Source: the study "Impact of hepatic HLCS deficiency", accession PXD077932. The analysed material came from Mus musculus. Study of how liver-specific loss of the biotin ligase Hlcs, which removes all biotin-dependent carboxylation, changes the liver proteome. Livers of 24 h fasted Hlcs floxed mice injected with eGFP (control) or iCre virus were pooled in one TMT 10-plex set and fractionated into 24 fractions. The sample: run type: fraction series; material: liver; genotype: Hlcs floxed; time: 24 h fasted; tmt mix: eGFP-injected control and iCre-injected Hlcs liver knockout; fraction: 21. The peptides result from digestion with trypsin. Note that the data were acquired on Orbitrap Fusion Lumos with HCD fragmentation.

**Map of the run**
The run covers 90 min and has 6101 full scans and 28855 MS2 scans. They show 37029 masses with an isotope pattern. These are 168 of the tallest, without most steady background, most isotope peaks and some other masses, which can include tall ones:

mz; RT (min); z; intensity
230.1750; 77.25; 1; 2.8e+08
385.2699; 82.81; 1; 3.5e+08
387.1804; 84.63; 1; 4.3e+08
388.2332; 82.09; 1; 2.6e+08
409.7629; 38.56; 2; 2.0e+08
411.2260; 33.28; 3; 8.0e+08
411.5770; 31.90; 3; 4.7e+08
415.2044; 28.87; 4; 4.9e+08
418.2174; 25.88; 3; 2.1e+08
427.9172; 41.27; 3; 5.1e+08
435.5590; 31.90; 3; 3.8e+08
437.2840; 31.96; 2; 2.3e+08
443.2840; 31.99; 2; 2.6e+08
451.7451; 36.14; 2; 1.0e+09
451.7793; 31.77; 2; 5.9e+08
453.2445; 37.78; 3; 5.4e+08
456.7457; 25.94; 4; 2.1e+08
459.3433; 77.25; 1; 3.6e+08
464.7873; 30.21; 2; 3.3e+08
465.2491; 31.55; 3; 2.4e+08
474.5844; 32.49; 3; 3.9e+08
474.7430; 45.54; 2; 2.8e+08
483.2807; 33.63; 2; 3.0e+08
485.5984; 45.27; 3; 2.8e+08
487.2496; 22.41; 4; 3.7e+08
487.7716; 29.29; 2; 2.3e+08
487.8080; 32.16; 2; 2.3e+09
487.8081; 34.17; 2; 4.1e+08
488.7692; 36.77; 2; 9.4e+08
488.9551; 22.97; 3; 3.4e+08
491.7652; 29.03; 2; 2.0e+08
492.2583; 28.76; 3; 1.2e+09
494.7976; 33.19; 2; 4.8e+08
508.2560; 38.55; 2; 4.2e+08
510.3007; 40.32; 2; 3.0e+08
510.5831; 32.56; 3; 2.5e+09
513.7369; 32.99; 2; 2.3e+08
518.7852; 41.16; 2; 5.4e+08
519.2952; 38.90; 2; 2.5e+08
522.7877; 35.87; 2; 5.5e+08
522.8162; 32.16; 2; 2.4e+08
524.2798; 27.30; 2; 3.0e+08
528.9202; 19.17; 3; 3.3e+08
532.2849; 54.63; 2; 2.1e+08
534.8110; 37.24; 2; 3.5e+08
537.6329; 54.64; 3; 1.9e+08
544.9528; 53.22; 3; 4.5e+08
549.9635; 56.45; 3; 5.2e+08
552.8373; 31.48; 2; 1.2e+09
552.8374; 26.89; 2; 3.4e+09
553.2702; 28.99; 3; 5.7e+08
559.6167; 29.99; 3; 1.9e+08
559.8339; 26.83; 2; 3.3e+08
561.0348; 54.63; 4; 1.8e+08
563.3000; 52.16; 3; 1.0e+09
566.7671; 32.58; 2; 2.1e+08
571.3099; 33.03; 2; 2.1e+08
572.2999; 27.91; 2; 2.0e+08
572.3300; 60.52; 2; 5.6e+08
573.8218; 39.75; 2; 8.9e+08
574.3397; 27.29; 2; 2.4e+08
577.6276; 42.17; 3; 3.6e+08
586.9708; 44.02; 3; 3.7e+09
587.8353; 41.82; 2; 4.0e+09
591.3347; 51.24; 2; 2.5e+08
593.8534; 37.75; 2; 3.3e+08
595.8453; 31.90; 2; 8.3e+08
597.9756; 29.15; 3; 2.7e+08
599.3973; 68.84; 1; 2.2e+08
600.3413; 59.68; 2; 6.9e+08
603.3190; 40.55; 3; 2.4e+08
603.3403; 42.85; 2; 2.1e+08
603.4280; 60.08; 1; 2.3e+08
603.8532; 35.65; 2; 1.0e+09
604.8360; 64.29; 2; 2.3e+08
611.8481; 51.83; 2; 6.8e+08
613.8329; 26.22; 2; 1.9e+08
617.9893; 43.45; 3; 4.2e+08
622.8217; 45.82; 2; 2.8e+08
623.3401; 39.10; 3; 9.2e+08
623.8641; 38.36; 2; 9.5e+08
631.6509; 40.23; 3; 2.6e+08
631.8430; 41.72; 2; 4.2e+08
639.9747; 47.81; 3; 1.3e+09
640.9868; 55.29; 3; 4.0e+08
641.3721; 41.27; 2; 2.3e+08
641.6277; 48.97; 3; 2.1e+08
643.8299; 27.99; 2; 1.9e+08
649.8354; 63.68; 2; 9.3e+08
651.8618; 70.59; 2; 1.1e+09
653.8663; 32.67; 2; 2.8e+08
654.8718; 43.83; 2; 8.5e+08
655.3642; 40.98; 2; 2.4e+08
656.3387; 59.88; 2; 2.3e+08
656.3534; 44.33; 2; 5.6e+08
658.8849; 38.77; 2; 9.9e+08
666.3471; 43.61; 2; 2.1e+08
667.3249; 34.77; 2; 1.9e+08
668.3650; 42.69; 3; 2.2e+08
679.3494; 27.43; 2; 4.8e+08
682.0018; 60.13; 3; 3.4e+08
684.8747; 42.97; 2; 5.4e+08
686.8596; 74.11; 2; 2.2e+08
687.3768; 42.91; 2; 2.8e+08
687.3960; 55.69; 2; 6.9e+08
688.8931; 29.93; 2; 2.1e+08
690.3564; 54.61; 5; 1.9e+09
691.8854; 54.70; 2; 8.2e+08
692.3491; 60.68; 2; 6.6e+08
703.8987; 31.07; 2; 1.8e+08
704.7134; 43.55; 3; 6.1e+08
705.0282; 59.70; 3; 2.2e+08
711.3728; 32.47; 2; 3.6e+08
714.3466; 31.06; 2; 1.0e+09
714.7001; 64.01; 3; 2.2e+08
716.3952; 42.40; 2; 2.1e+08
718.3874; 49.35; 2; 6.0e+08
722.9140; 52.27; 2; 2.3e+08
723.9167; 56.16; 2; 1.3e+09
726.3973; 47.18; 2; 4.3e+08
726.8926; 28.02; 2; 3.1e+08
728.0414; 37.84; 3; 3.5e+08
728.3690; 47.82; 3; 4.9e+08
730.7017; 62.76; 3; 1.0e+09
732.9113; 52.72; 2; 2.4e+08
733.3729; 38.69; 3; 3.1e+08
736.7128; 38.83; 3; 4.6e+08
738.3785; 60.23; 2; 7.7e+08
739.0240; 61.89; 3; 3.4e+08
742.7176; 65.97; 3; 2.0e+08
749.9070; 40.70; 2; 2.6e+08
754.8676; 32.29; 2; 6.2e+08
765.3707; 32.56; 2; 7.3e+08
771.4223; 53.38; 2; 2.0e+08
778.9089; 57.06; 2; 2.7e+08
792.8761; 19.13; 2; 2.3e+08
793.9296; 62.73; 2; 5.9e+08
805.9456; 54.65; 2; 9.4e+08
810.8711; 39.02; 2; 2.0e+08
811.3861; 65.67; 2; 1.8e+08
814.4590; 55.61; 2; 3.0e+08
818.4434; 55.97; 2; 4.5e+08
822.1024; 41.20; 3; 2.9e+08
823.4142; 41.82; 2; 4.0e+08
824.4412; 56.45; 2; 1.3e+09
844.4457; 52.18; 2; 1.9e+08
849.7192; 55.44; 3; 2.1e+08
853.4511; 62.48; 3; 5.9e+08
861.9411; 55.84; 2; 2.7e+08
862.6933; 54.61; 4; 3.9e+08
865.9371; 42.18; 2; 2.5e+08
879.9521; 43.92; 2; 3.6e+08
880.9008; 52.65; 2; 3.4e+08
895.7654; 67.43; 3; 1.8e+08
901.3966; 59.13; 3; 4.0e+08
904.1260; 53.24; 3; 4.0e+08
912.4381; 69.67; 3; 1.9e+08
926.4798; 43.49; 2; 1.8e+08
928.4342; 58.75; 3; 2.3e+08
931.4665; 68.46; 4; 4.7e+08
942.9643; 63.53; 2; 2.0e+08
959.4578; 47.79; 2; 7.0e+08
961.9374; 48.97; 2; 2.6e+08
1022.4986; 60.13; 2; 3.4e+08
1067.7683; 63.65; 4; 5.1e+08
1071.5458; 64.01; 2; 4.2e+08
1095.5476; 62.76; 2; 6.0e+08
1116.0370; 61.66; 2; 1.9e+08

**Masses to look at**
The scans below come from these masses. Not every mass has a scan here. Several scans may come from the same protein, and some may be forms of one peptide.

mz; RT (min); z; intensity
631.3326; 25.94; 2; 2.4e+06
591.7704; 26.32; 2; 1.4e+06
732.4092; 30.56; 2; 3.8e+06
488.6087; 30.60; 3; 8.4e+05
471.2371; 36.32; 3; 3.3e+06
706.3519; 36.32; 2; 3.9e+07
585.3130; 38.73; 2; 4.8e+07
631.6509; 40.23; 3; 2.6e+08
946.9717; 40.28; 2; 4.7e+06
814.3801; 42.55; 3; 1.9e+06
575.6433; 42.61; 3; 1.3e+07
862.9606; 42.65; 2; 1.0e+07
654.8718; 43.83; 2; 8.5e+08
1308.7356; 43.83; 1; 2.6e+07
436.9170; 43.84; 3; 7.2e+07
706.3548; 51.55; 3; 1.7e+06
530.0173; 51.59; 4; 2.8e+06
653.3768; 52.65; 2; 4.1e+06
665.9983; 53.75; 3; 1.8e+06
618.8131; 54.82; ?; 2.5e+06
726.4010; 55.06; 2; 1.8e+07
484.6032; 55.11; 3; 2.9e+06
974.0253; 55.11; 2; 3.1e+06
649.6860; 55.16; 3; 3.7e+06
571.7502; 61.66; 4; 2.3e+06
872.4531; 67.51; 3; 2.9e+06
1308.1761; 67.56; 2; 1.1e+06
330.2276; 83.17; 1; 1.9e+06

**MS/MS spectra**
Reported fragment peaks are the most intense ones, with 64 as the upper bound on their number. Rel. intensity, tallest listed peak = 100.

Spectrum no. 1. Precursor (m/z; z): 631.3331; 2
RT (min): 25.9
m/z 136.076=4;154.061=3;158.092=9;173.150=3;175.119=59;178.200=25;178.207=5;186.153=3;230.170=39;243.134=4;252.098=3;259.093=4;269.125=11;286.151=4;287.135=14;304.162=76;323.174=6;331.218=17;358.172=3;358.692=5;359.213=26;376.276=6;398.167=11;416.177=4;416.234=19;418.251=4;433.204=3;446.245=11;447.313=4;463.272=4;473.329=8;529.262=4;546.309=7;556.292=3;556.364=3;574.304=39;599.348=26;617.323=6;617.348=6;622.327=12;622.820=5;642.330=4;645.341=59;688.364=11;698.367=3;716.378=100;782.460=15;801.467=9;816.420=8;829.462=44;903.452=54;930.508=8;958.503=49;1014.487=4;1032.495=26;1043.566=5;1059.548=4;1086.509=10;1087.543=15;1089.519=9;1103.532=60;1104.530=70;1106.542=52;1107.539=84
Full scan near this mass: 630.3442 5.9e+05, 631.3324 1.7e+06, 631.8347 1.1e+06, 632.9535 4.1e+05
Peak assignments:
- 175.12: y1
- 304.16: y2
- 433.20: y3
- 617.32: y5
- 688.36: y6
- 816.42: y7
- 903.45: y8
- 359.21: b1
- 446.25: b2
- 574.30: b3
- 645.34: b4
- 716.38: b5
- 829.46: b6
- 958.50: b7
- 1087.54: b8
- 158.09: y1-NH3
- 286.15: y2-H2O
- 287.14: y2-NH3
- 416.18: y3-NH3
- 529.26: y4-NH3
- 556.29: b3-H2O
- 698.37: b5-H2O
- 331.22: a1
- 418.25: a2
- 546.31: a3
- 617.35: a4
- 801.47: a6
- 930.51: a7
- 1059.55: a8
- 622.33: p-H2O++
- 622.82: p-NH3++
- 243.13: internal LE
- 259.09: internal EE
- 358.17: internal SQAA
- 230.17: whole tag
Top candidate: [TMT6plex]-ESQAALEER
Confidence: very high
From: Protein O-GlcNAcase (Oga, Q9EQQ9)

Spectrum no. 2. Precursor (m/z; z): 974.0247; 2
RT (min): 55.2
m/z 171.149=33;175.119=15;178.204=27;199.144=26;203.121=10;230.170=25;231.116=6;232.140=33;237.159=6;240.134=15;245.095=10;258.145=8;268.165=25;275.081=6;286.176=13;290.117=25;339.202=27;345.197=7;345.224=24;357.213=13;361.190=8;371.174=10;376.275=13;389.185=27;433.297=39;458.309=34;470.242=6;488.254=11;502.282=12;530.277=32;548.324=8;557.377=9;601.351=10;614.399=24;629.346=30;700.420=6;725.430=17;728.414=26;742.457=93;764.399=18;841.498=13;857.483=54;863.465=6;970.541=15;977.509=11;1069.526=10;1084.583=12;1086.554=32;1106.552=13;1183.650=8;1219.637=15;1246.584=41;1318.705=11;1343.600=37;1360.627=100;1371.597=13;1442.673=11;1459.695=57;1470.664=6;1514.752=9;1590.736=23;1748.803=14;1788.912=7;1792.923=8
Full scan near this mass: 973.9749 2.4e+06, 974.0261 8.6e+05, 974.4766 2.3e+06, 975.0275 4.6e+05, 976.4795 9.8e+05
Peak assignments:
- 376.28: y1
- 433.30: y2
- 548.32: y3
- 764.40: y5
- 863.47: y6
- 977.51: y7
- 1106.55: y8
- 1219.64: y9
- 1318.71: y10
- 345.20: b1
- 530.28: b3
- 629.35: b4
- 728.41: b5
- 841.50: b6
- 970.54: b7
- 1084.58: b8
- 1183.65: b9
- 1514.75: b12
- 502.28: a3
- 601.35: a4
- 700.42: a5
- 230.17: whole tag
Top candidate: [TMT6plex]-DGQVVLENVSEDGK[TMT6plex]
Confidence: very high
From: N-acylglucosamine 2-epimerase (Renbp, P82343)

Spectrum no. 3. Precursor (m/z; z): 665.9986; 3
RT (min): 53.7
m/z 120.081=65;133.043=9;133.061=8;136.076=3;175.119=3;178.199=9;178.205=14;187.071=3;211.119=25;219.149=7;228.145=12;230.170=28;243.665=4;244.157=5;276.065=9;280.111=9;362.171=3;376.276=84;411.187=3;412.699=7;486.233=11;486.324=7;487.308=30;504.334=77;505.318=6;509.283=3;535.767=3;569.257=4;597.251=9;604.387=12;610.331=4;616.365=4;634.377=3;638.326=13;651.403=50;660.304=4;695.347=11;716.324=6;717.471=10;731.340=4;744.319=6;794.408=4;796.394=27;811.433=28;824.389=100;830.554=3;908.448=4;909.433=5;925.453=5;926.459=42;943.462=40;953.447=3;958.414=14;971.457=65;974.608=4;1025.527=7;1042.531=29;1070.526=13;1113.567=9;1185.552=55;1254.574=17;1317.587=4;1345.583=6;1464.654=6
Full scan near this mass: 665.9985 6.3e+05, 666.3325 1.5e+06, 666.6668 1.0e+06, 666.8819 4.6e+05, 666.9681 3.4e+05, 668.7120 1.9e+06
Peak assignments:
- 376.28: y1
- 504.33: y2
- 651.40: y3
- 811.43: y4
- 926.46: y5
- 1025.53: y6
- 228.15: b2
- 509.28: b5
- 638.33: b6
- 695.35: b7
- 824.39: b8
- 412.70: b8++
- 971.46: b9
- 486.23: b9++
- 1070.53: b10
- 535.77: b10++
- 1185.55: b11
- 1345.58: b12
- 486.32: y2-H2O
- 487.31: y2-NH3
- 244.16: y2-NH3++
- 634.38: y3-NH3
- 794.41: y4-NH3
- 908.45: y5-H2O
- 909.43: y5-NH3
- 211.12: b2-NH3
- 953.45: b9-H2O
- 610.33: a6
- 796.39: a8
- 943.46: a9
- 1042.53: a10
- 1317.59: a12
- 187.07: internal EG
- 276.07: internal DC[Carbamidomethyl]
- 362.17: internal FVD
- 411.19: internal PPSE
- 597.25: internal PPSEGE
- 120.08: imm. F
- 133.04: imm. C(cam)
- 230.17: whole tag
Top candidate: ARPPSEGEFVDC[Carbamidomethyl]FQK[TMT6plex]
Confidence: very high
From: Epidermal growth factor receptor kinase substrate 8-like protein 2 (Eps8l2, Q99K30)

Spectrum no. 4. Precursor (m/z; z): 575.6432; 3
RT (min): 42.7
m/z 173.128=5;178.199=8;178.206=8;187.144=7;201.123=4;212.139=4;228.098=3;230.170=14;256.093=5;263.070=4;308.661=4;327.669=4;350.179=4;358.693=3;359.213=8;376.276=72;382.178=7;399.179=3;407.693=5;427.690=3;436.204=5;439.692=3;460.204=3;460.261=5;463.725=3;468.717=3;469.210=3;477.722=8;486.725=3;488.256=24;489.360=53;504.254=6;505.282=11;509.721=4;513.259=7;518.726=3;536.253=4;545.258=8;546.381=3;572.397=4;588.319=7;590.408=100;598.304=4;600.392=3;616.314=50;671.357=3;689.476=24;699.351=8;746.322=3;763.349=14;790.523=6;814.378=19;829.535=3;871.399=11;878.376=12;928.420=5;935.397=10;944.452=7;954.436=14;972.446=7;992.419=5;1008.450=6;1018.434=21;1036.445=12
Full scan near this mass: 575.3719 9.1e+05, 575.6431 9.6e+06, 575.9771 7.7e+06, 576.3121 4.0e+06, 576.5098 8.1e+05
Peak assignments:
- 376.28: y1
- 489.36: y2
- 590.41: y3
- 689.48: y4
- 790.52: y5
- 359.21: b1
- 488.26: b2
- 616.31: b3
- 763.35: b4
- 878.38: b5
- 935.40: b6
- 1036.45: b7
- 572.40: y3-H2O
- 829.54: y6-H2O
- 598.30: b3-H2O
- 699.35: b4-CH4SO
- 746.32: b4-NH3
- 814.38: b5-CH4SO
- 871.40: b6-CH4SO
- 972.45: b7-CH4SO
- 1018.43: b7-H2O
- 460.26: a2
- 588.32: a3
- 1008.45: a7
- 173.13: internal TV-CO
- 201.12: internal TV
- 263.07: internal M[Oxidation]D
- 230.17: whole tag
Top candidate: [TMT6plex]-EEQM[Oxidation]DGTVTLK[TMT6plex]
Confidence: very high
From: DNA damage-binding protein 1 (Ddb1, Q3U1J4)

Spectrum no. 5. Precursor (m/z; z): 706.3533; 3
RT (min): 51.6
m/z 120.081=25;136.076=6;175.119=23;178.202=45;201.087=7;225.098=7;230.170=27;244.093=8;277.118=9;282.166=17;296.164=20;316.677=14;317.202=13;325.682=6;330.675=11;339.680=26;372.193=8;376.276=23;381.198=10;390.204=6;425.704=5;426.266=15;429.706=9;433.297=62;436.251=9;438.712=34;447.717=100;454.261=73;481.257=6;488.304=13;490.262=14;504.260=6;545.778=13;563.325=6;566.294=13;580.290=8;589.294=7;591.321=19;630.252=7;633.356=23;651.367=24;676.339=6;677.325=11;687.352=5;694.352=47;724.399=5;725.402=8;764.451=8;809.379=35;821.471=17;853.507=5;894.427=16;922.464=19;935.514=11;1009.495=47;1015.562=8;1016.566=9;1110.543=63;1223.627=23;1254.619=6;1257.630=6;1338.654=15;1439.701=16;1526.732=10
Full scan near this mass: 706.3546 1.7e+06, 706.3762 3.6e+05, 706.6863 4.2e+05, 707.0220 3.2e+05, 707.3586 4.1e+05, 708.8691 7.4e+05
Peak assignments:
- 175.12: y1
- 566.29: y4
- 694.35: y5
- 809.38: y6
- 922.46: y7
- 1009.50: y8
- 1110.54: y9
- 1223.63: y10
- 1338.65: y11
- 1439.70: y12
- 1526.73: y13
- 317.20: b1
- 454.26: b2
- 591.32: b3
- 296.16: b3++
- 339.68: b4++
- 390.20: b5++
- 894.43: b6
- 447.72: b6++
- 504.26: b7++
- 676.34: y5-H2O
- 677.33: y5-NH3
- 436.25: b2-H2O
- 330.68: b4-H2O++
- 381.20: b5-H2O++
- 438.71: b6-H2O++
- 545.78: b8-H2O++
- 589.29: b9-H2O++
- 426.27: a2
- 563.33: a3
- 225.10: internal HS
- 244.09: internal DQ
- 136.08: imm. Y
- 230.17: whole tag
Top candidate: [TMT6plex]-SHHSTDITSLDQYVER
Confidence: very high
From: Endoplasmin (Hsp90b1, P08113)

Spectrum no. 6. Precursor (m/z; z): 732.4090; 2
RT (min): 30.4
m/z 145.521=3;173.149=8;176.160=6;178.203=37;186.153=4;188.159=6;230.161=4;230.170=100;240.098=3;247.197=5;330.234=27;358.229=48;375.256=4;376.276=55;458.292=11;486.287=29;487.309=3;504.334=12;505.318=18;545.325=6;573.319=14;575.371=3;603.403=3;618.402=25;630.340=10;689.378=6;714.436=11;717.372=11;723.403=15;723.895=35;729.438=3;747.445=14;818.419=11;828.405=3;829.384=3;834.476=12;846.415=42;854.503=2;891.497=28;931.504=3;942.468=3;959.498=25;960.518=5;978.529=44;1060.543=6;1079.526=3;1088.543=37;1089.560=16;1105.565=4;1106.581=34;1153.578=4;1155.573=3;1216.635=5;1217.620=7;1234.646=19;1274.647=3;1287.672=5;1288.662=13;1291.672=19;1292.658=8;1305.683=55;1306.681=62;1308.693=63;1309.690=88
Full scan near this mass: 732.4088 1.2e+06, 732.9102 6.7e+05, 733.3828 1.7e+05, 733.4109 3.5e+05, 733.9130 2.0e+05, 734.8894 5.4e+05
Peak assignments:
- 376.28: y1
- 505.32: y2
- 618.40: y3
- 747.45: y4
- 834.48: y5
- 891.50: y6
- 978.53: y7
- 1106.58: y8
- 358.23: b1
- 486.29: b2
- 573.32: b3
- 630.34: b4
- 717.37: b5
- 846.42: b6
- 959.50: b7
- 1088.54: b8
- 487.31: y2-H2O
- 729.44: y4-H2O
- 960.52: y7-H2O
- 1089.56: y8-NH3
- 828.41: b6-H2O
- 829.38: b6-NH3
- 942.47: b7-NH3
- 330.23: a1
- 458.29: a2
- 545.33: a3
- 689.38: a5
- 818.42: a6
- 931.50: a7
- 1060.54: a8
- 723.40: p-H2O++
- 723.90: p-NH3++
- 230.17: whole tag
Top candidate: [TMT6plex]-QQSGSELEK[TMT6plex]
Confidence: very high
From: Epidermal growth factor receptor kinase substrate 8-like protein 2 (Eps8l2, Q99K30)

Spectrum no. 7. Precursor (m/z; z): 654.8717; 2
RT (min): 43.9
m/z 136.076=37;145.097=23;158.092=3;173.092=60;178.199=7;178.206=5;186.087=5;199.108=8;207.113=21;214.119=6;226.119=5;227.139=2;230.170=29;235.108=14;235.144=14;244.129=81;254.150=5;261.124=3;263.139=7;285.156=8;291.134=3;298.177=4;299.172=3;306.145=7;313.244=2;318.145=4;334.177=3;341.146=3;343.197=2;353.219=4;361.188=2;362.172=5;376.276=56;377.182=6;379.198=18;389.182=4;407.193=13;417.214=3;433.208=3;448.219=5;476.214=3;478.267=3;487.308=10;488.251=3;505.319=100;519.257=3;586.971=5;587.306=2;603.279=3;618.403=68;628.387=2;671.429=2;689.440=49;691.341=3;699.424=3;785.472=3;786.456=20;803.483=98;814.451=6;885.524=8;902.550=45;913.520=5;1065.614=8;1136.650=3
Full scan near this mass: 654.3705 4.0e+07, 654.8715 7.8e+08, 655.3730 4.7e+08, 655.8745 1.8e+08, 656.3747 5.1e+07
Peak assignments:
- 376.28: y1
- 505.32: y2
- 618.40: y3
- 689.44: y4
- 803.48: y5
- 902.55: y6
- 1065.61: y7
- 1136.65: y8
- 173.09: b2
- 244.13: b3
- 407.19: b4
- 691.34: b7
- 487.31: y2-H2O
- 671.43: y4-H2O
- 785.47: y5-H2O
- 786.46: y5-NH3
- 885.52: y6-NH3
- 226.12: b3-H2O
- 389.18: b4-H2O
- 488.25: b5-H2O
- 603.28: b6-NH3
- 145.10: a2
- 379.20: a4
- 158.09: internal NA-CO
- 186.09: internal NA
- 207.11: internal AY-CO
- 214.12: internal VN
- 235.11: internal AY
- 235.14: internal YV-CO
- 263.14: internal YV
- 285.16: internal VNA
- 299.17: internal NAI
- 306.15: internal AAY
- 334.18: internal AYV
- 377.18: internal YVN
- 448.22: internal AYVN
- 136.08: imm. Y
- 230.17: whole tag
Top candidate: TAAYVNAIEK[TMT6plex]
Confidence: very high
From: Glutamate dehydrogenase 1, mitochondrial (Glud1, P26443)

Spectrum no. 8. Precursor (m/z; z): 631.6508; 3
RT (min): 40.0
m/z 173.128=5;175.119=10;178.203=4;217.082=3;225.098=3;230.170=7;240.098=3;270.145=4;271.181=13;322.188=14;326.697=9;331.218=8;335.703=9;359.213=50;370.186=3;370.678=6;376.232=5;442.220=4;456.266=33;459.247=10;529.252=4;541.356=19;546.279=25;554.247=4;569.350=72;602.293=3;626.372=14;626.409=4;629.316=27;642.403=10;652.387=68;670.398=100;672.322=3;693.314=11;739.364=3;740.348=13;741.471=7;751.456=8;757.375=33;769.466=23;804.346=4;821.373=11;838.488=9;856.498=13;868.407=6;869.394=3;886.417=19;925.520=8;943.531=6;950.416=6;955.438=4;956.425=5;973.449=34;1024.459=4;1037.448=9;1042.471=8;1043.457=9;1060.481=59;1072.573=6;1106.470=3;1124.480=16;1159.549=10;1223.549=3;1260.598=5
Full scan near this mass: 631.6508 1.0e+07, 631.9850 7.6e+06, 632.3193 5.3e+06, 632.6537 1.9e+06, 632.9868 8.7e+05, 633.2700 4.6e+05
Peak assignments:
- 175.12: y1
- 322.19: y2
- 459.25: y3
- 546.28: y4
- 693.31: y5
- 821.37: y6
- 950.42: y7
- 1037.45: y8
- 1124.48: y9
- 1223.55: y10
- 359.21: b1
- 456.27: b2
- 569.35: b3
- 670.40: b4
- 769.47: b5
- 856.50: b6
- 943.53: b7
- 1072.57: b8
- 442.22: y3-NH3
- 529.25: y4-NH3
- 629.32: y5-CH4SO
- 757.38: y6-CH4SO
- 804.35: y6-NH3
- 886.42: y7-CH4SO
- 973.45: y8-CH4SO
- 1060.48: y9-CH4SO
- 1106.47: y9-H2O
- 1159.55: y10-CH4SO
- 1260.60: y11-CH4SO
- 652.39: b4-H2O
- 751.46: b5-H2O
- 838.49: b6-H2O
- 925.52: b7-H2O
- 331.22: a1
- 541.36: a3
- 642.40: a4
- 741.47: a5
- 217.08: internal SE
- 225.10: internal SH
- 230.17: whole tag
Top candidate: [TMT6plex]-EPITVSSEQM[Oxidation]SHFR
Confidence: very high
From: Carbonic anhydrase 2 (Ca2, P00920)

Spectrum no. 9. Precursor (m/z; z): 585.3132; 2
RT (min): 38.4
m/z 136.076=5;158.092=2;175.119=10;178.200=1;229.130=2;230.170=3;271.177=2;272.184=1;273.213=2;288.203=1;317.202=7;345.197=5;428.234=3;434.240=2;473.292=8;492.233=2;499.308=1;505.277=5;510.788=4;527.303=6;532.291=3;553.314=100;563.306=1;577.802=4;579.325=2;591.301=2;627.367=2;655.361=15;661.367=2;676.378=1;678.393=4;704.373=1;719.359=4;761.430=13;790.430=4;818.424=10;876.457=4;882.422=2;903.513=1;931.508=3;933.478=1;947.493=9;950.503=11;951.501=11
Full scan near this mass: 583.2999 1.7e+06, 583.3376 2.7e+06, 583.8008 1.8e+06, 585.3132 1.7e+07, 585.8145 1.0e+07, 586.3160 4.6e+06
Peak assignments:
- 175.12: y1
- 288.20: y2
- 579.33: y4
- 678.39: y5
- 345.20: b1
- 492.23: b2
- 591.30: b3
- 719.36: b4
- 882.42: b5
- 158.09: y1-NH3
- 271.18: y2-NH3
- 434.24: y3-NH3
- 661.37: y5-NH3
- 761.43: y6-CH4SO
- 428.23: b2-CH4SO
- 527.30: b3-CH4SO
- 655.36: b4-CH4SO
- 818.42: b5-CH4SO
- 931.51: b6-CH4SO
- 317.20: a1
- 563.31: a3
- 553.31: p-CH4SO++
- 136.08: imm. Y
- 230.17: whole tag
Top candidate: [TMT6plex]-DM[Oxidation]VQYLR
Confidence: very high
From: Isoamyl acetate-hydrolyzing esterase 1 homolog (Iah1, Q9DB29)

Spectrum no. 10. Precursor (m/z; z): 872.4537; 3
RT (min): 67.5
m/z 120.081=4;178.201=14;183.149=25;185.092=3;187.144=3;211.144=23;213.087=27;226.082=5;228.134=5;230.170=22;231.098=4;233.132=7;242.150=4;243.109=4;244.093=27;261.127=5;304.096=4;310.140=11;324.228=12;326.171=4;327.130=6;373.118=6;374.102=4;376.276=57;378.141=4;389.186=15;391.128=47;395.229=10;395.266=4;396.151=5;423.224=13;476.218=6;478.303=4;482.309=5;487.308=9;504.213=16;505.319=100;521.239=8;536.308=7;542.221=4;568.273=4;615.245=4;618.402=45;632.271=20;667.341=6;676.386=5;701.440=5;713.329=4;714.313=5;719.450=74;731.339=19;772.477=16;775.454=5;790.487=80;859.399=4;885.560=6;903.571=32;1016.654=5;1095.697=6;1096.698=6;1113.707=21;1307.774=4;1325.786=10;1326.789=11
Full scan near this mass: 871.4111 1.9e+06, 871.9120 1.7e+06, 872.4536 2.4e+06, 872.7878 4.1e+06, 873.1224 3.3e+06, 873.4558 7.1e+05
Peak assignments:
- 376.28: y1
- 505.32: y2
- 618.40: y3
- 719.45: y4
- 790.49: y5
- 903.57: y6
- 1016.65: y7
- 1113.71: y8
- 1325.79: y10
- 244.09: b2
- 391.13: b3
- 504.21: b4
- 632.27: b5
- 731.34: b6
- 859.40: b7
- 487.31: y2-H2O
- 701.44: y4-H2O
- 772.48: y5-H2O
- 885.56: y6-H2O
- 1095.70: y8-H2O
- 1307.77: y10-H2O
- 226.08: b2-H2O
- 327.13: b3-CH4SO
- 373.12: b3-H2O
- 374.10: b3-NH3
- 568.27: b5-CH4SO
- 615.25: b5-NH3
- 667.34: b6-CH4SO
- 713.33: b6-H2O
- 714.31: b6-NH3
- 476.22: a4
- 183.15: internal PL-CO
- 185.09: internal PD-CO
- 211.14: internal PL
- 213.09: internal PD
- 228.13: internal QV
- 231.10: internal TE
- 233.13: internal M[Oxidation]L-CO
- 242.15: internal LQ
- 243.11: internal QN
- 261.13: internal M[Oxidation]L
- 310.14: internal PDP
- 324.23: internal PLL
- 326.17: internal DPL
- 389.19: internal QM[Oxidation]L
- 395.27: internal PLLA
- 423.22: internal PDPL
- 536.31: internal PDPLL
- 230.17: whole tag
- 1096.70: y8-H2O 13C
- 1326.79: y10 13C
Top candidate: DQM[Oxidation]LQVQNSTEPDPLLATLEK[TMT6plex]
Confidence: very high
From: Serine/threonine-protein phosphatase 6 regulatory subunit 3 (Ppp6r3, Q922D4)

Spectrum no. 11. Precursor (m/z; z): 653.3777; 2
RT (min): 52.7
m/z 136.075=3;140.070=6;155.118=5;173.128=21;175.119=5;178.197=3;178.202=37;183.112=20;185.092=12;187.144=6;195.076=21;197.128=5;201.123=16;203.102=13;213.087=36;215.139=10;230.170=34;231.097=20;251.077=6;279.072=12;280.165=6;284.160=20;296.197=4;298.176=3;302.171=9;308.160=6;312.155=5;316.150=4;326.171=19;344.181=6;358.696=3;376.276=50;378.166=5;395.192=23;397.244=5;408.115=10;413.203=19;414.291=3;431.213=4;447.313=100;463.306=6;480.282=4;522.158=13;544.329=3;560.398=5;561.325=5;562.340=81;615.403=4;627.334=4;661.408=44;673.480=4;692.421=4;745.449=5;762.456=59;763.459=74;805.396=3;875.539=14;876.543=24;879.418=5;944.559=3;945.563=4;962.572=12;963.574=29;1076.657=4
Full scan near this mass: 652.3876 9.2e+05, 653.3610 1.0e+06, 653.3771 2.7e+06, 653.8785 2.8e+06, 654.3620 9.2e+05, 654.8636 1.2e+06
Peak assignments:
- 376.28: y1
- 447.31: y2
- 562.34: y3
- 661.41: y4
- 762.46: y5
- 875.54: y6
- 962.57: y7
- 231.10: b2
- 344.18: b3
- 431.21: b4
- 544.33: y3-H2O
- 944.56: y7-H2O
- 213.09: b2-H2O
- 326.17: b3-H2O
- 413.20: b4-H2O
- 627.33: b6-H2O
- 203.10: a2
- 173.13: internal LS-CO
- 183.11: internal LS-H2O
- 187.14: internal TL-CO
- 197.13: internal TL-H2O
- 201.12: internal LS
- 215.14: internal TL
- 284.16: internal TLS-H2O
- 302.17: internal TLS
- 316.15: internal TVD
- 230.17: whole tag
Top candidate: ETLSLTVDAK[TMT6plex]
Confidence: very high
From: Serine/threonine-protein phosphatase 6 regulatory subunit 3 (Ppp6r3, Q922D4)

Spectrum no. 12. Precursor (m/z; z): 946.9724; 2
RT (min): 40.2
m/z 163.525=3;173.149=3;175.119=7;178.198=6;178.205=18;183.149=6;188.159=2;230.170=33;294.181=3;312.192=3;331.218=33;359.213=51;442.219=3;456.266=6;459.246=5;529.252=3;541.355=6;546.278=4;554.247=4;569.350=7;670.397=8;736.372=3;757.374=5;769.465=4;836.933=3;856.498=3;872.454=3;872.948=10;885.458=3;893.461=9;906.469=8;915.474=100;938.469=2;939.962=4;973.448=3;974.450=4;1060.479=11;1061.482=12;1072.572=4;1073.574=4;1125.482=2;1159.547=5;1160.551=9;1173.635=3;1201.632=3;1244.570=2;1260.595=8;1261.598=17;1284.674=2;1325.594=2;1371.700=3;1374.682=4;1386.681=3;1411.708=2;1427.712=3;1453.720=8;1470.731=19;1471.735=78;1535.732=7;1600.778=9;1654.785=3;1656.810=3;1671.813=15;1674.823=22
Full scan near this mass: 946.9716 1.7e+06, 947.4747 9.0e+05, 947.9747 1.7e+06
Same neutral mass as scan 8, at another charge and at about the same time. Shared peaks include that scan's b3, b4, b5, b6, b8, y1, y3 and y4.
Peak assignments:
- 175.12: y1
- 459.25: y3
- 546.28: y4
- 359.21: b1
- 456.27: b2
- 569.35: b3
- 670.40: b4
- 769.47: b5
- 856.50: b6
- 1072.57: b8
- 442.22: y3-NH3
- 529.25: y4-NH3
- 757.37: y6-CH4SO
- 973.45: y8-CH4SO
- 1060.48: y9-CH4SO
- 1159.55: y10-CH4SO
- 1260.60: y11-CH4SO
- 1470.73: y13-CH4SO
- 331.22: a1
- 541.36: a3
- 294.18: internal PIT-H2O
- 312.19: internal PIT
- 230.17: whole tag
- 1061.48: y9-CH4SO 13C
- 1073.57: b8 13C
Top candidate: [TMT6plex]-EPITVSSEQM[Oxidation]SHFR
Confidence: very high
From: Carbonic anhydrase 2 (Ca2, P00920)

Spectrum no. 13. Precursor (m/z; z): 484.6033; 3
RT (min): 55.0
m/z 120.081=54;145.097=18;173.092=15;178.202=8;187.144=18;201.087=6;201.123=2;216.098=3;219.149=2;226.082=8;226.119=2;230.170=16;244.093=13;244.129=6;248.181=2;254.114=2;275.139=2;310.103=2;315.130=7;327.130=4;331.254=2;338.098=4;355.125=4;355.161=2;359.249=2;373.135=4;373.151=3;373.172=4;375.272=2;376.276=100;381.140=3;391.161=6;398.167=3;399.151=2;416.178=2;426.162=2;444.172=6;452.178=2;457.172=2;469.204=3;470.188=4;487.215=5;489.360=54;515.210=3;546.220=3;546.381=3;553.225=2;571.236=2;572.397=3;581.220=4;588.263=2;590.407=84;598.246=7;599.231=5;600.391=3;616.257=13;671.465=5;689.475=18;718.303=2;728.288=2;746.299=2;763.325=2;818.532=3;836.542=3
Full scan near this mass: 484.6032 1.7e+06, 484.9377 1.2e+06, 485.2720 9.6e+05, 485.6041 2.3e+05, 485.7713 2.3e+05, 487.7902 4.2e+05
Peak assignments:
- 376.28: y1
- 489.36: y2
- 590.41: y3
- 689.48: y4
- 836.54: y5
- 173.09: b2
- 244.13: b3
- 373.17: b4
- 487.22: b5
- 616.26: b6
- 763.33: b7
- 359.25: y1-NH3
- 572.40: y3-H2O
- 671.47: y4-H2O
- 818.53: y5-H2O
- 226.12: b3-H2O
- 355.16: b4-H2O
- 469.20: b5-H2O
- 470.19: b5-NH3
- 598.25: b6-H2O
- 599.23: b6-NH3
- 746.30: b7-NH3
- 145.10: a2
- 588.26: a6
- 201.09: internal AE
- 201.12: internal VT
- 216.10: internal EN-CO
- 226.08: internal EN-H2O
- 244.09: internal EN
- 315.13: internal AEN
- 355.13: internal ENE-H2O
- 373.14: internal ENE
- 373.15: internal NEF-H2O
- 391.16: internal NEF
- 444.17: internal AENE
- 120.08: imm. F
- 230.17: whole tag
Top candidate: TAAENEFVTLK[TMT6plex]
Confidence: very high
From: Keratin, type II cytoskeletal 6A (Krt6a, P50446) (or a close relative), a common contaminant

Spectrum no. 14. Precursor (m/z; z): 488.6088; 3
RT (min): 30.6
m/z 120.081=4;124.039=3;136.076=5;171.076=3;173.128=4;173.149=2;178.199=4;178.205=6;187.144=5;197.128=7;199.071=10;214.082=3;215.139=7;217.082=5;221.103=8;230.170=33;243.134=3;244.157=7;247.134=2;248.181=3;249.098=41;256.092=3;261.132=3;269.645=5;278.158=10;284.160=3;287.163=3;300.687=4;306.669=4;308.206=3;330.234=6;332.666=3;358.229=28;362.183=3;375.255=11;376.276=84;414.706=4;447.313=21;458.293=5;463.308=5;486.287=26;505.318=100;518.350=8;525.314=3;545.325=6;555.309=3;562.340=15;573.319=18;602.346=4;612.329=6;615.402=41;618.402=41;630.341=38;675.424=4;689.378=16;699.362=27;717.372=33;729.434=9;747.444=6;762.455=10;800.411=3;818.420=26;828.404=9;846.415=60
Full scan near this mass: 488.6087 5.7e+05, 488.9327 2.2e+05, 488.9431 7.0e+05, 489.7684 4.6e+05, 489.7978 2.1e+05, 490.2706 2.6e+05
Same neutral mass as scan 6, in a different charge state and at about the same time. Recurring here: scan 6's b3, b4, b5, b6, y1, y2, y3 and y4.
Peak assignments:
- 376.28: y1
- 505.32: y2
- 618.40: y3
- 747.44: y4
- 358.23: b1
- 486.29: b2
- 573.32: b3
- 630.34: b4
- 717.37: b5
- 846.42: b6
- 244.16: y2-H2O++
- 729.43: y4-H2O
- 555.31: b3-H2O
- 612.33: b4-H2O
- 699.36: b5-H2O
- 828.40: b6-H2O
- 330.23: a1
- 458.29: a2
- 545.33: a3
- 602.35: a4
- 689.38: a5
- 818.42: a6
- 199.07: internal SE-H2O
- 215.14: internal EL-CO
- 217.08: internal SE
- 243.13: internal EL
- 230.17: whole tag
Top candidate: [TMT6plex]-QQSGSELEK[TMT6plex]
Confidence: very high
From: Epidermal growth factor receptor kinase substrate 8-like protein 2 (Eps8l2, Q99K30)

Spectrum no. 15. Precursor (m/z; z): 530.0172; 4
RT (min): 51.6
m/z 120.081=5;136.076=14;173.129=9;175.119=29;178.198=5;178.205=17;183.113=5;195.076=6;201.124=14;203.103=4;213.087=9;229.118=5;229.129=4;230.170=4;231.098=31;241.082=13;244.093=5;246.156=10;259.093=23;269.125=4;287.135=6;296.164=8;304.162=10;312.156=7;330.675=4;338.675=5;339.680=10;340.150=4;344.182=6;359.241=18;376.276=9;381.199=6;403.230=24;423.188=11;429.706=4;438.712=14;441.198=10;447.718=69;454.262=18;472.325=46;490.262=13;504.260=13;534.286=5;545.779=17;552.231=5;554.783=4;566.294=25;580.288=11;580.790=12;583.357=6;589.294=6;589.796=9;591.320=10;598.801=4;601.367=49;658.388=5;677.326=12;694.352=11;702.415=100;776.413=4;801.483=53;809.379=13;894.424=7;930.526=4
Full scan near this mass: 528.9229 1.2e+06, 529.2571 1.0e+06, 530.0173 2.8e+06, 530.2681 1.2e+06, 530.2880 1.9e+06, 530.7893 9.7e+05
Same neutral mass as scan 5, in a different charge state and at about the same time. The peaks in common include that scan's b4++, b6, b6++, b7++, y1, y4, y5 and y6.
Peak assignments:
- 175.12: y1
- 304.16: y2
- 403.23: y3
- 566.29: y4
- 694.35: y5
- 809.38: y6
- 454.26: b2
- 591.32: b3
- 296.16: b3++
- 339.68: b4++
- 894.42: b6
- 447.72: b6++
- 504.26: b7++
- 554.78: b8++
- 287.14: y2-NH3
- 677.33: y5-NH3
- 338.68: y5-H2O++
- 330.68: b4-H2O++
- 381.20: b5-H2O++
- 438.71: b6-H2O++
- 545.78: b8-H2O++
- 589.29: b9-H2O++
- 136.08: imm. Y
- 230.17: whole tag
Top candidate: [TMT6plex]-SHHSTDITSLDQYVER
Confidence: very high
From: Endoplasmin (Hsp90b1, P08113)

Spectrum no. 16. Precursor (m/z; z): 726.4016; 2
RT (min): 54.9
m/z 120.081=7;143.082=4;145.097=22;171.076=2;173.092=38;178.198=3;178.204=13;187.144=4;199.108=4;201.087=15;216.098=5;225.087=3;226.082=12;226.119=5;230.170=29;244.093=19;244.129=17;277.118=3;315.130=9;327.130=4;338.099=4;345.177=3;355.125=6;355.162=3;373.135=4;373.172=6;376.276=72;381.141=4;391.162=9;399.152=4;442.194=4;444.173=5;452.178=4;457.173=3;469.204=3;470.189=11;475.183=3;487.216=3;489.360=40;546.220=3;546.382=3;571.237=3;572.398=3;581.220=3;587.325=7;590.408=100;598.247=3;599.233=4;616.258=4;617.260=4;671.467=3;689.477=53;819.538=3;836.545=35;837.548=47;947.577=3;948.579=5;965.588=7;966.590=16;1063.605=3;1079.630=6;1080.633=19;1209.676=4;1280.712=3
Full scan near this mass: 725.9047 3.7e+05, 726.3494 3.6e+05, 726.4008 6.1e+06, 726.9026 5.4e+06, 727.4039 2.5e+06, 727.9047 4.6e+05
The same neutral mass as scan 13, in a different charge state and at about the same time. The peaks in common include that scan's b4, b5, b6, y1, y2, y3, y4 and y5.
Peak assignments:
- 376.28: y1
- 489.36: y2
- 590.41: y3
- 689.48: y4
- 836.55: y5
- 965.59: y6
- 1079.63: y7
- 173.09: b2
- 244.13: b3
- 373.17: b4
- 487.22: b5
- 616.26: b6
- 572.40: y3-H2O
- 671.47: y4-H2O
- 947.58: y6-H2O
- 226.12: b3-H2O
- 355.16: b4-H2O
- 469.20: b5-H2O
- 470.19: b5-NH3
- 598.25: b6-H2O
- 599.23: b6-NH3
- 145.10: a2
- 345.18: a4
- 143.08: internal AA
- 201.09: internal AE
- 216.10: internal EN-CO
- 226.08: internal EN-H2O
- 244.09: internal EN
- 277.12: internal EF
- 315.13: internal AEN
- 355.13: internal ENE-H2O
- 373.14: internal ENE
- 391.16: internal NEF
- 444.17: internal AENE
- 120.08: imm. F
- 230.17: whole tag
Top candidate: TAAENEFVTLK[TMT6plex]
Confidence: very high
From: Keratin, type II cytoskeletal 6A (Krt6a, P50446) (or a close relative), a common contaminant

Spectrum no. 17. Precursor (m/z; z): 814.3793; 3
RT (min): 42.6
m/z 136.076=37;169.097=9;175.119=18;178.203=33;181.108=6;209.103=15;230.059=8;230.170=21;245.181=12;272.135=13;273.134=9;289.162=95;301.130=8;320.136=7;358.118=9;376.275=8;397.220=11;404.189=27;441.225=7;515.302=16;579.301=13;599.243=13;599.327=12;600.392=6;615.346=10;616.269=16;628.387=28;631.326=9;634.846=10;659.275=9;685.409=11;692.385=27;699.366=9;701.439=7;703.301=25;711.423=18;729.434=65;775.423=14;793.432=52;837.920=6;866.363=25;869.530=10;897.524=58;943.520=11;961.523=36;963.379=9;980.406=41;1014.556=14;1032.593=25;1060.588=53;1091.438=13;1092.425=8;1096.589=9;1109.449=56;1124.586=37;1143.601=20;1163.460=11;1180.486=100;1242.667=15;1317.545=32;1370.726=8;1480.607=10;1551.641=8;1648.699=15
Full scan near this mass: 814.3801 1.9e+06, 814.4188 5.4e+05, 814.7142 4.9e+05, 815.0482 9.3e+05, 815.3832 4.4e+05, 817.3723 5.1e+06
Peak assignments:
- 175.12: y1
- 289.16: y2
- 404.19: y3
- 616.27: y5
- 703.30: y6
- 866.36: y7
- 980.41: y8
- 1109.45: y9
- 1180.49: y10
- 1317.55: y11
- 659.28: y11++
- 1480.61: y12
- 1551.64: y13
- 1648.70: y14
- 579.30: b3
- 692.39: b4
- 793.43: b5
- 961.52: b7
- 1124.59: b8
- 631.33: b9++
- 272.14: y2-NH3
- 599.24: y5-NH3
- 963.38: y8-NH3
- 1091.44: y9-H2O
- 1092.43: y9-NH3
- 1163.46: y10-NH3
- 515.30: b3-CH4SO
- 628.39: b4-CH4SO
- 729.43: b5-CH4SO
- 775.42: b5-H2O
- 897.52: b7-CH4SO
- 943.52: b7-H2O
- 1060.59: b8-CH4SO
- 1096.59: a8
- 169.10: internal PA
- 181.11: internal HA-CO
- 209.10: internal HA
- 273.13: internal YH-CO
- 301.13: internal YH
- 136.08: imm. Y
- 230.17: whole tag
Top candidate: [TMT6plex]-M[Oxidation]TTLTPAYHAENYSPDDNR
Confidence: very high
From: Glutamine-dependent NAD(+) synthetase (Nadsyn1, Q711T7)

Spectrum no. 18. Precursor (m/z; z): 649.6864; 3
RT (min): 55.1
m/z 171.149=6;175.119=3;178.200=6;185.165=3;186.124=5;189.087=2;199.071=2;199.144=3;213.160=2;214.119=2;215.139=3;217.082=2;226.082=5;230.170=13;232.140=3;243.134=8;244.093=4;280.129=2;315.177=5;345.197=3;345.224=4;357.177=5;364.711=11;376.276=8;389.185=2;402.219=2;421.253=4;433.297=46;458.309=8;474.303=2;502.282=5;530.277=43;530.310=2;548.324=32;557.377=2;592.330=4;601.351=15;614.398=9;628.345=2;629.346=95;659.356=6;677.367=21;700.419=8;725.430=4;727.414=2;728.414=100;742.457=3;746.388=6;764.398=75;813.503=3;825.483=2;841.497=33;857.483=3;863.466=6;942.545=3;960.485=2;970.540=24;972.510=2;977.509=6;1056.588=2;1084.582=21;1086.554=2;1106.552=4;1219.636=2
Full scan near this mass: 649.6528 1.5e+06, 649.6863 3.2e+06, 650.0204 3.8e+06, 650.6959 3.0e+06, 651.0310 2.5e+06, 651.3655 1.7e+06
Same neutral mass as scan 2, at another charge and at about the same time. Recurring here: that scan's y1, y2, y3, y5, y6, y7, y8 and y9.
Peak assignments:
- 376.28: y1
- 433.30: y2
- 548.32: y3
- 677.37: y4
- 764.40: y5
- 863.47: y6
- 977.51: y7
- 1106.55: y8
- 1219.64: y9
- 345.20: b1
- 402.22: b2
- 530.28: b3
- 629.35: b4
- 728.41: b5
- 841.50: b6
- 970.54: b7
- 1084.58: b8
- 530.31: y3-H2O
- 659.36: y4-H2O
- 746.39: y5-H2O
- 960.49: y7-NH3
- 502.28: a3
- 601.35: a4
- 700.42: a5
- 813.50: a6
- 942.55: a7
- 1056.59: a8
- 171.15: internal VV-CO
- 185.17: internal VL-CO
- 186.12: internal NV-CO
- 189.09: internal SE-CO
- 199.07: internal SE-H2O
- 199.14: internal VV
- 213.16: internal VL
- 214.12: internal NV
- 215.14: internal LE-CO
- 217.08: internal SE
- 226.08: internal EN-H2O
- 243.13: internal LE
- 244.09: internal EN
- 357.18: internal LEN
- 230.17: whole tag
Top candidate: [TMT6plex]-DGQVVLENVSEDGK[TMT6plex]
Confidence: very high
From: N-acylglucosamine 2-epimerase (Renbp, P82343)

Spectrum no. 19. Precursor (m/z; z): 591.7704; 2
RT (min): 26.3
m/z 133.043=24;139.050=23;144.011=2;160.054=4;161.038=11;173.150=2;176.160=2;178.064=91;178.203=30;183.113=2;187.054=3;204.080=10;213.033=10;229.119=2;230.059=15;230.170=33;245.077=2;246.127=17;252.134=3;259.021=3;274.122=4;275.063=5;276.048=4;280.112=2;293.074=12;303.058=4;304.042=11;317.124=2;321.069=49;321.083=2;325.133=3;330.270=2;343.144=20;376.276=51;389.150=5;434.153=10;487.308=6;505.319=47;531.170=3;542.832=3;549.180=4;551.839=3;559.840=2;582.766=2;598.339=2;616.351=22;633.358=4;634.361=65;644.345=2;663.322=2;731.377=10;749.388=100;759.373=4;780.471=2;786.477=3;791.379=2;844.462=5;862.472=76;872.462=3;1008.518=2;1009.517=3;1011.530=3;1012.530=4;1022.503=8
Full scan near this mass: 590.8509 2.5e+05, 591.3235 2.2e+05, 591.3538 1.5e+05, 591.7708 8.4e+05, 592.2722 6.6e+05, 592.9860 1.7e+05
Peak assignments:
- 376.28: y1
- 505.32: y2
- 634.36: y3
- 749.39: y4
- 862.47: y5
- 1022.50: y6
- 321.07: b2
- 434.15: b3
- 549.18: b4
- 487.31: y2-H2O
- 616.35: y3-H2O
- 731.38: y4-H2O
- 844.46: y5-H2O
- 303.06: b2-H2O
- 531.17: b4-H2O
- 133.04: a1
- 293.07: a2
- 582.77: p-H2O++
- 229.12: internal LD
- 245.08: internal DE
- 246.13: internal C[Carbamidomethyl]L-CO
- 274.12: internal C[Carbamidomethyl]L
- 389.15: internal C[Carbamidomethyl]LD
- 230.17: whole tag
Top candidate: C[Carbamidomethyl]C[Carbamidomethyl]LDEEK[TMT6plex]
Confidence: very high
From: Aldehyde oxidase 3 (Aox3, G3X982)

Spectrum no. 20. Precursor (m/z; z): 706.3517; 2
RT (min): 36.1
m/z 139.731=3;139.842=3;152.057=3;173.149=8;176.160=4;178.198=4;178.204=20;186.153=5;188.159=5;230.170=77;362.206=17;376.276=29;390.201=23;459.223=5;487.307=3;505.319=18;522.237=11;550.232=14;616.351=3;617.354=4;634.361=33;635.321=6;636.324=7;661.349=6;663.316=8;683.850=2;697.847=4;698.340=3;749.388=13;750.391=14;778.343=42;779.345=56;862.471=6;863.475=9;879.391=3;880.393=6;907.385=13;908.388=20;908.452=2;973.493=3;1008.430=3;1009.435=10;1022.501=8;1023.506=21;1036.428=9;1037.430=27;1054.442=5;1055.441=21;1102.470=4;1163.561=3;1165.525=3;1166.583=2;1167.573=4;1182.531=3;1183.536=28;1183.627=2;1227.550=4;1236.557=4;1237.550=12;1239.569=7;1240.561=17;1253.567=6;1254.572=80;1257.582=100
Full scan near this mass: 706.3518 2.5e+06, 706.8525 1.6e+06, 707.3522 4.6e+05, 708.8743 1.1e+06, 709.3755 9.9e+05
Compared with scan 19, the neutral mass is about 229.16 Da heavier. Shared peaks include that scan's y1, y2, y3, y4, y5 and y6. Shifted by that mass: that scan's b2 to 550.23, b3 to 663.32, b4 to 778.34.
Peak assignments:
- 376.28: y1
- 505.32: y2
- 634.36: y3
- 749.39: y4
- 862.47: y5
- 1022.50: y6
- 390.20: b1
- 550.23: b2
- 663.32: b3
- 778.34: b4
- 907.39: b5
- 1036.43: b6
- 487.31: y2-H2O
- 616.35: y3-H2O
- 362.21: a1
- 522.24: a2
- 635.32: a3
- 879.39: a5
- 1008.43: a6
- 230.17: whole tag
Top candidate: [TMT6plex]-C[Carbamidomethyl]C[Carbamidomethyl]LDEEK[TMT6plex]
Confidence: very high
From: Aldehyde oxidase 3 (Aox3, G3X982)

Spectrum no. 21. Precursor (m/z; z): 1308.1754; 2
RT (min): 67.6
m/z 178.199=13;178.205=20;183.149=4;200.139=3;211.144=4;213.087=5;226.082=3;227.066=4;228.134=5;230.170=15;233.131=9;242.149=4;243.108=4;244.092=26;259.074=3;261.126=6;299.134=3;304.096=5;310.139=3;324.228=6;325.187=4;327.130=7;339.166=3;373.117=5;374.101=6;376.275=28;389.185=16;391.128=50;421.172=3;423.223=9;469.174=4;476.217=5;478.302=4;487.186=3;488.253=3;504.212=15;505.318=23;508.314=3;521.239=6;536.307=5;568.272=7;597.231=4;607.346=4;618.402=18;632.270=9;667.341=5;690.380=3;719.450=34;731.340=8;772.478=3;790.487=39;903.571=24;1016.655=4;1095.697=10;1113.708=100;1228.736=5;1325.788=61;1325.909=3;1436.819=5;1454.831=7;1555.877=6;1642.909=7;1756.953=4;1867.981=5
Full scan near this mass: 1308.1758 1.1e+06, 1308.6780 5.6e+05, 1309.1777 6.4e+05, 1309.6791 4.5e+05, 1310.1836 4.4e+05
Same neutral mass as scan 10, in a different charge state and at about the same time. Recurring here: that scan's y2, y3, y4, y5, y6, y7, y8 and y10.
Peak assignments:
- 376.28: y1
- 505.32: y2
- 618.40: y3
- 719.45: y4
- 790.49: y5
- 903.57: y6
- 1016.66: y7
- 1113.71: y8
- 1228.74: y9
- 1325.79: y10
- 1454.83: y11
- 1555.88: y12
- 1642.91: y13
- 1756.95: y14
- 244.09: b2
- 391.13: b3
- 504.21: b4
- 632.27: b5
- 731.34: b6
- 772.48: y5-H2O
- 1095.70: y8-H2O
- 1436.82: y11-H2O
- 1867.98: y15-NH3
- 226.08: b2-H2O
- 227.07: b2-NH3
- 327.13: b3-CH4SO
- 373.12: b3-H2O
- 374.10: b3-NH3
- 487.19: b4-NH3
- 568.27: b5-CH4SO
- 667.34: b6-CH4SO
- 476.22: a4
- 183.15: internal PL-CO
- 200.14: internal QV-CO
- 211.14: internal PL
- 213.09: internal PD
- 228.13: internal QV
- 233.13: internal M[Oxidation]L-CO
- 242.15: internal LQ
- 243.11: internal QN
- 261.13: internal M[Oxidation]L
- 310.14: internal PDP
- 324.23: internal PLL
- 389.19: internal QM[Oxidation]L
- 423.22: internal PDPL
- 488.25: internal M[Oxidation]LQV
- 536.31: internal PDPLL
- 607.35: internal PDPLLA
- 230.17: whole tag
Top candidate: DQM[Oxidation]LQVQNSTEPDPLLATLEK[TMT6plex]
Confidence: very high
From: Serine/threonine-protein phosphatase 6 regulatory subunit 3 (Ppp6r3, Q922D4)

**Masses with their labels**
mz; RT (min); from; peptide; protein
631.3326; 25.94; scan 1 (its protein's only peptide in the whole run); [TMT6plex]-ESQAALEER; Oga (rests on one peptide)
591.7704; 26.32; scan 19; C[Carbamidomethyl]C[Carbamidomethyl]LDEEK[TMT6plex]; Aox3
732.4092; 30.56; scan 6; [TMT6plex]-QQSGSELEK[TMT6plex]; Eps8l2
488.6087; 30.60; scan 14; [TMT6plex]-QQSGSELEK[TMT6plex]; Eps8l2
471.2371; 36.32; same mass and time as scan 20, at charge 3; [TMT6plex]-C[Carbamidomethyl]C[Carbamidomethyl]LDEEK[TMT6plex]; Aox3
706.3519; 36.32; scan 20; [TMT6plex]-C[Carbamidomethyl]C[Carbamidomethyl]LDEEK[TMT6plex]; Aox3
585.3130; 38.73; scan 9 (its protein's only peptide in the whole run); [TMT6plex]-DM[Oxidation]VQYLR; Iah1 (rests on one peptide)
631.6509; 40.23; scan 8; [TMT6plex]-EPITVSSEQM[Oxidation]SHFR; Ca2
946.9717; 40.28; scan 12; [TMT6plex]-EPITVSSEQM[Oxidation]SHFR; Ca2
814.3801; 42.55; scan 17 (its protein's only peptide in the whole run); [TMT6plex]-M[Oxidation]TTLTPAYHAENYSPDDNR; Nadsyn1 (rests on one peptide)
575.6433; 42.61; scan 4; [TMT6plex]-EEQM[Oxidation]DGTVTLK[TMT6plex]; Ddb1
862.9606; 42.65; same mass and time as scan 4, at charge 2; [TMT6plex]-EEQM[Oxidation]DGTVTLK[TMT6plex]; Ddb1
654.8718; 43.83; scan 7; TAAYVNAIEK[TMT6plex]; Glud1
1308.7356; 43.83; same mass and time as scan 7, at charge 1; TAAYVNAIEK[TMT6plex]; Glud1
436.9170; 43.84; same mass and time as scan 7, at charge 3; TAAYVNAIEK[TMT6plex]; Glud1
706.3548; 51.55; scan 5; [TMT6plex]-SHHSTDITSLDQYVER; Hsp90b1
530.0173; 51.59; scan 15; [TMT6plex]-SHHSTDITSLDQYVER; Hsp90b1
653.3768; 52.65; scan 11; ETLSLTVDAK[TMT6plex]; Ppp6r3
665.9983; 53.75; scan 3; ARPPSEGEFVDC[Carbamidomethyl]FQK[TMT6plex]; Eps8l2
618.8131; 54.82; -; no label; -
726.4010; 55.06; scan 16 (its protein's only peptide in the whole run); TAAENEFVTLK[TMT6plex]; Krt6a (or a close relative), a contaminant (rests on one peptide)
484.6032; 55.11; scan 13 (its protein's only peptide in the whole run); TAAENEFVTLK[TMT6plex]; Krt6a (or a close relative), a contaminant (rests on one peptide)
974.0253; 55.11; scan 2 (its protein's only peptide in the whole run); [TMT6plex]-DGQVVLENVSEDGK[TMT6plex]; Renbp (rests on one peptide)
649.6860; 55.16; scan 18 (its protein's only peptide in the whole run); [TMT6plex]-DGQVVLENVSEDGK[TMT6plex]; Renbp (rests on one peptide)
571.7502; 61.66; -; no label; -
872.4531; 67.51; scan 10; DQM[Oxidation]LQVQNSTEPDPLLATLEK[TMT6plex]; Ppp6r3
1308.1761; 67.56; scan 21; DQM[Oxidation]LQVQNSTEPDPLLATLEK[TMT6plex]; Ppp6r3
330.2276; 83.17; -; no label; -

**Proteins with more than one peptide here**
- Scans 3, 6 and 14: 2 peptides of Epidermal growth factor receptor kinase substrate 8-like protein 2 (Eps8l2, Q99K30). These scans cover residues 309-323 and 694-702 of its 729 residues.
- Scans 10, 11 and 21: 2 peptides of Serine/threonine-protein phosphatase 6 regulatory subunit 3 (Ppp6r3, Q922D4). These scans cover residues 224-244 and 771-780 of its 844 residues.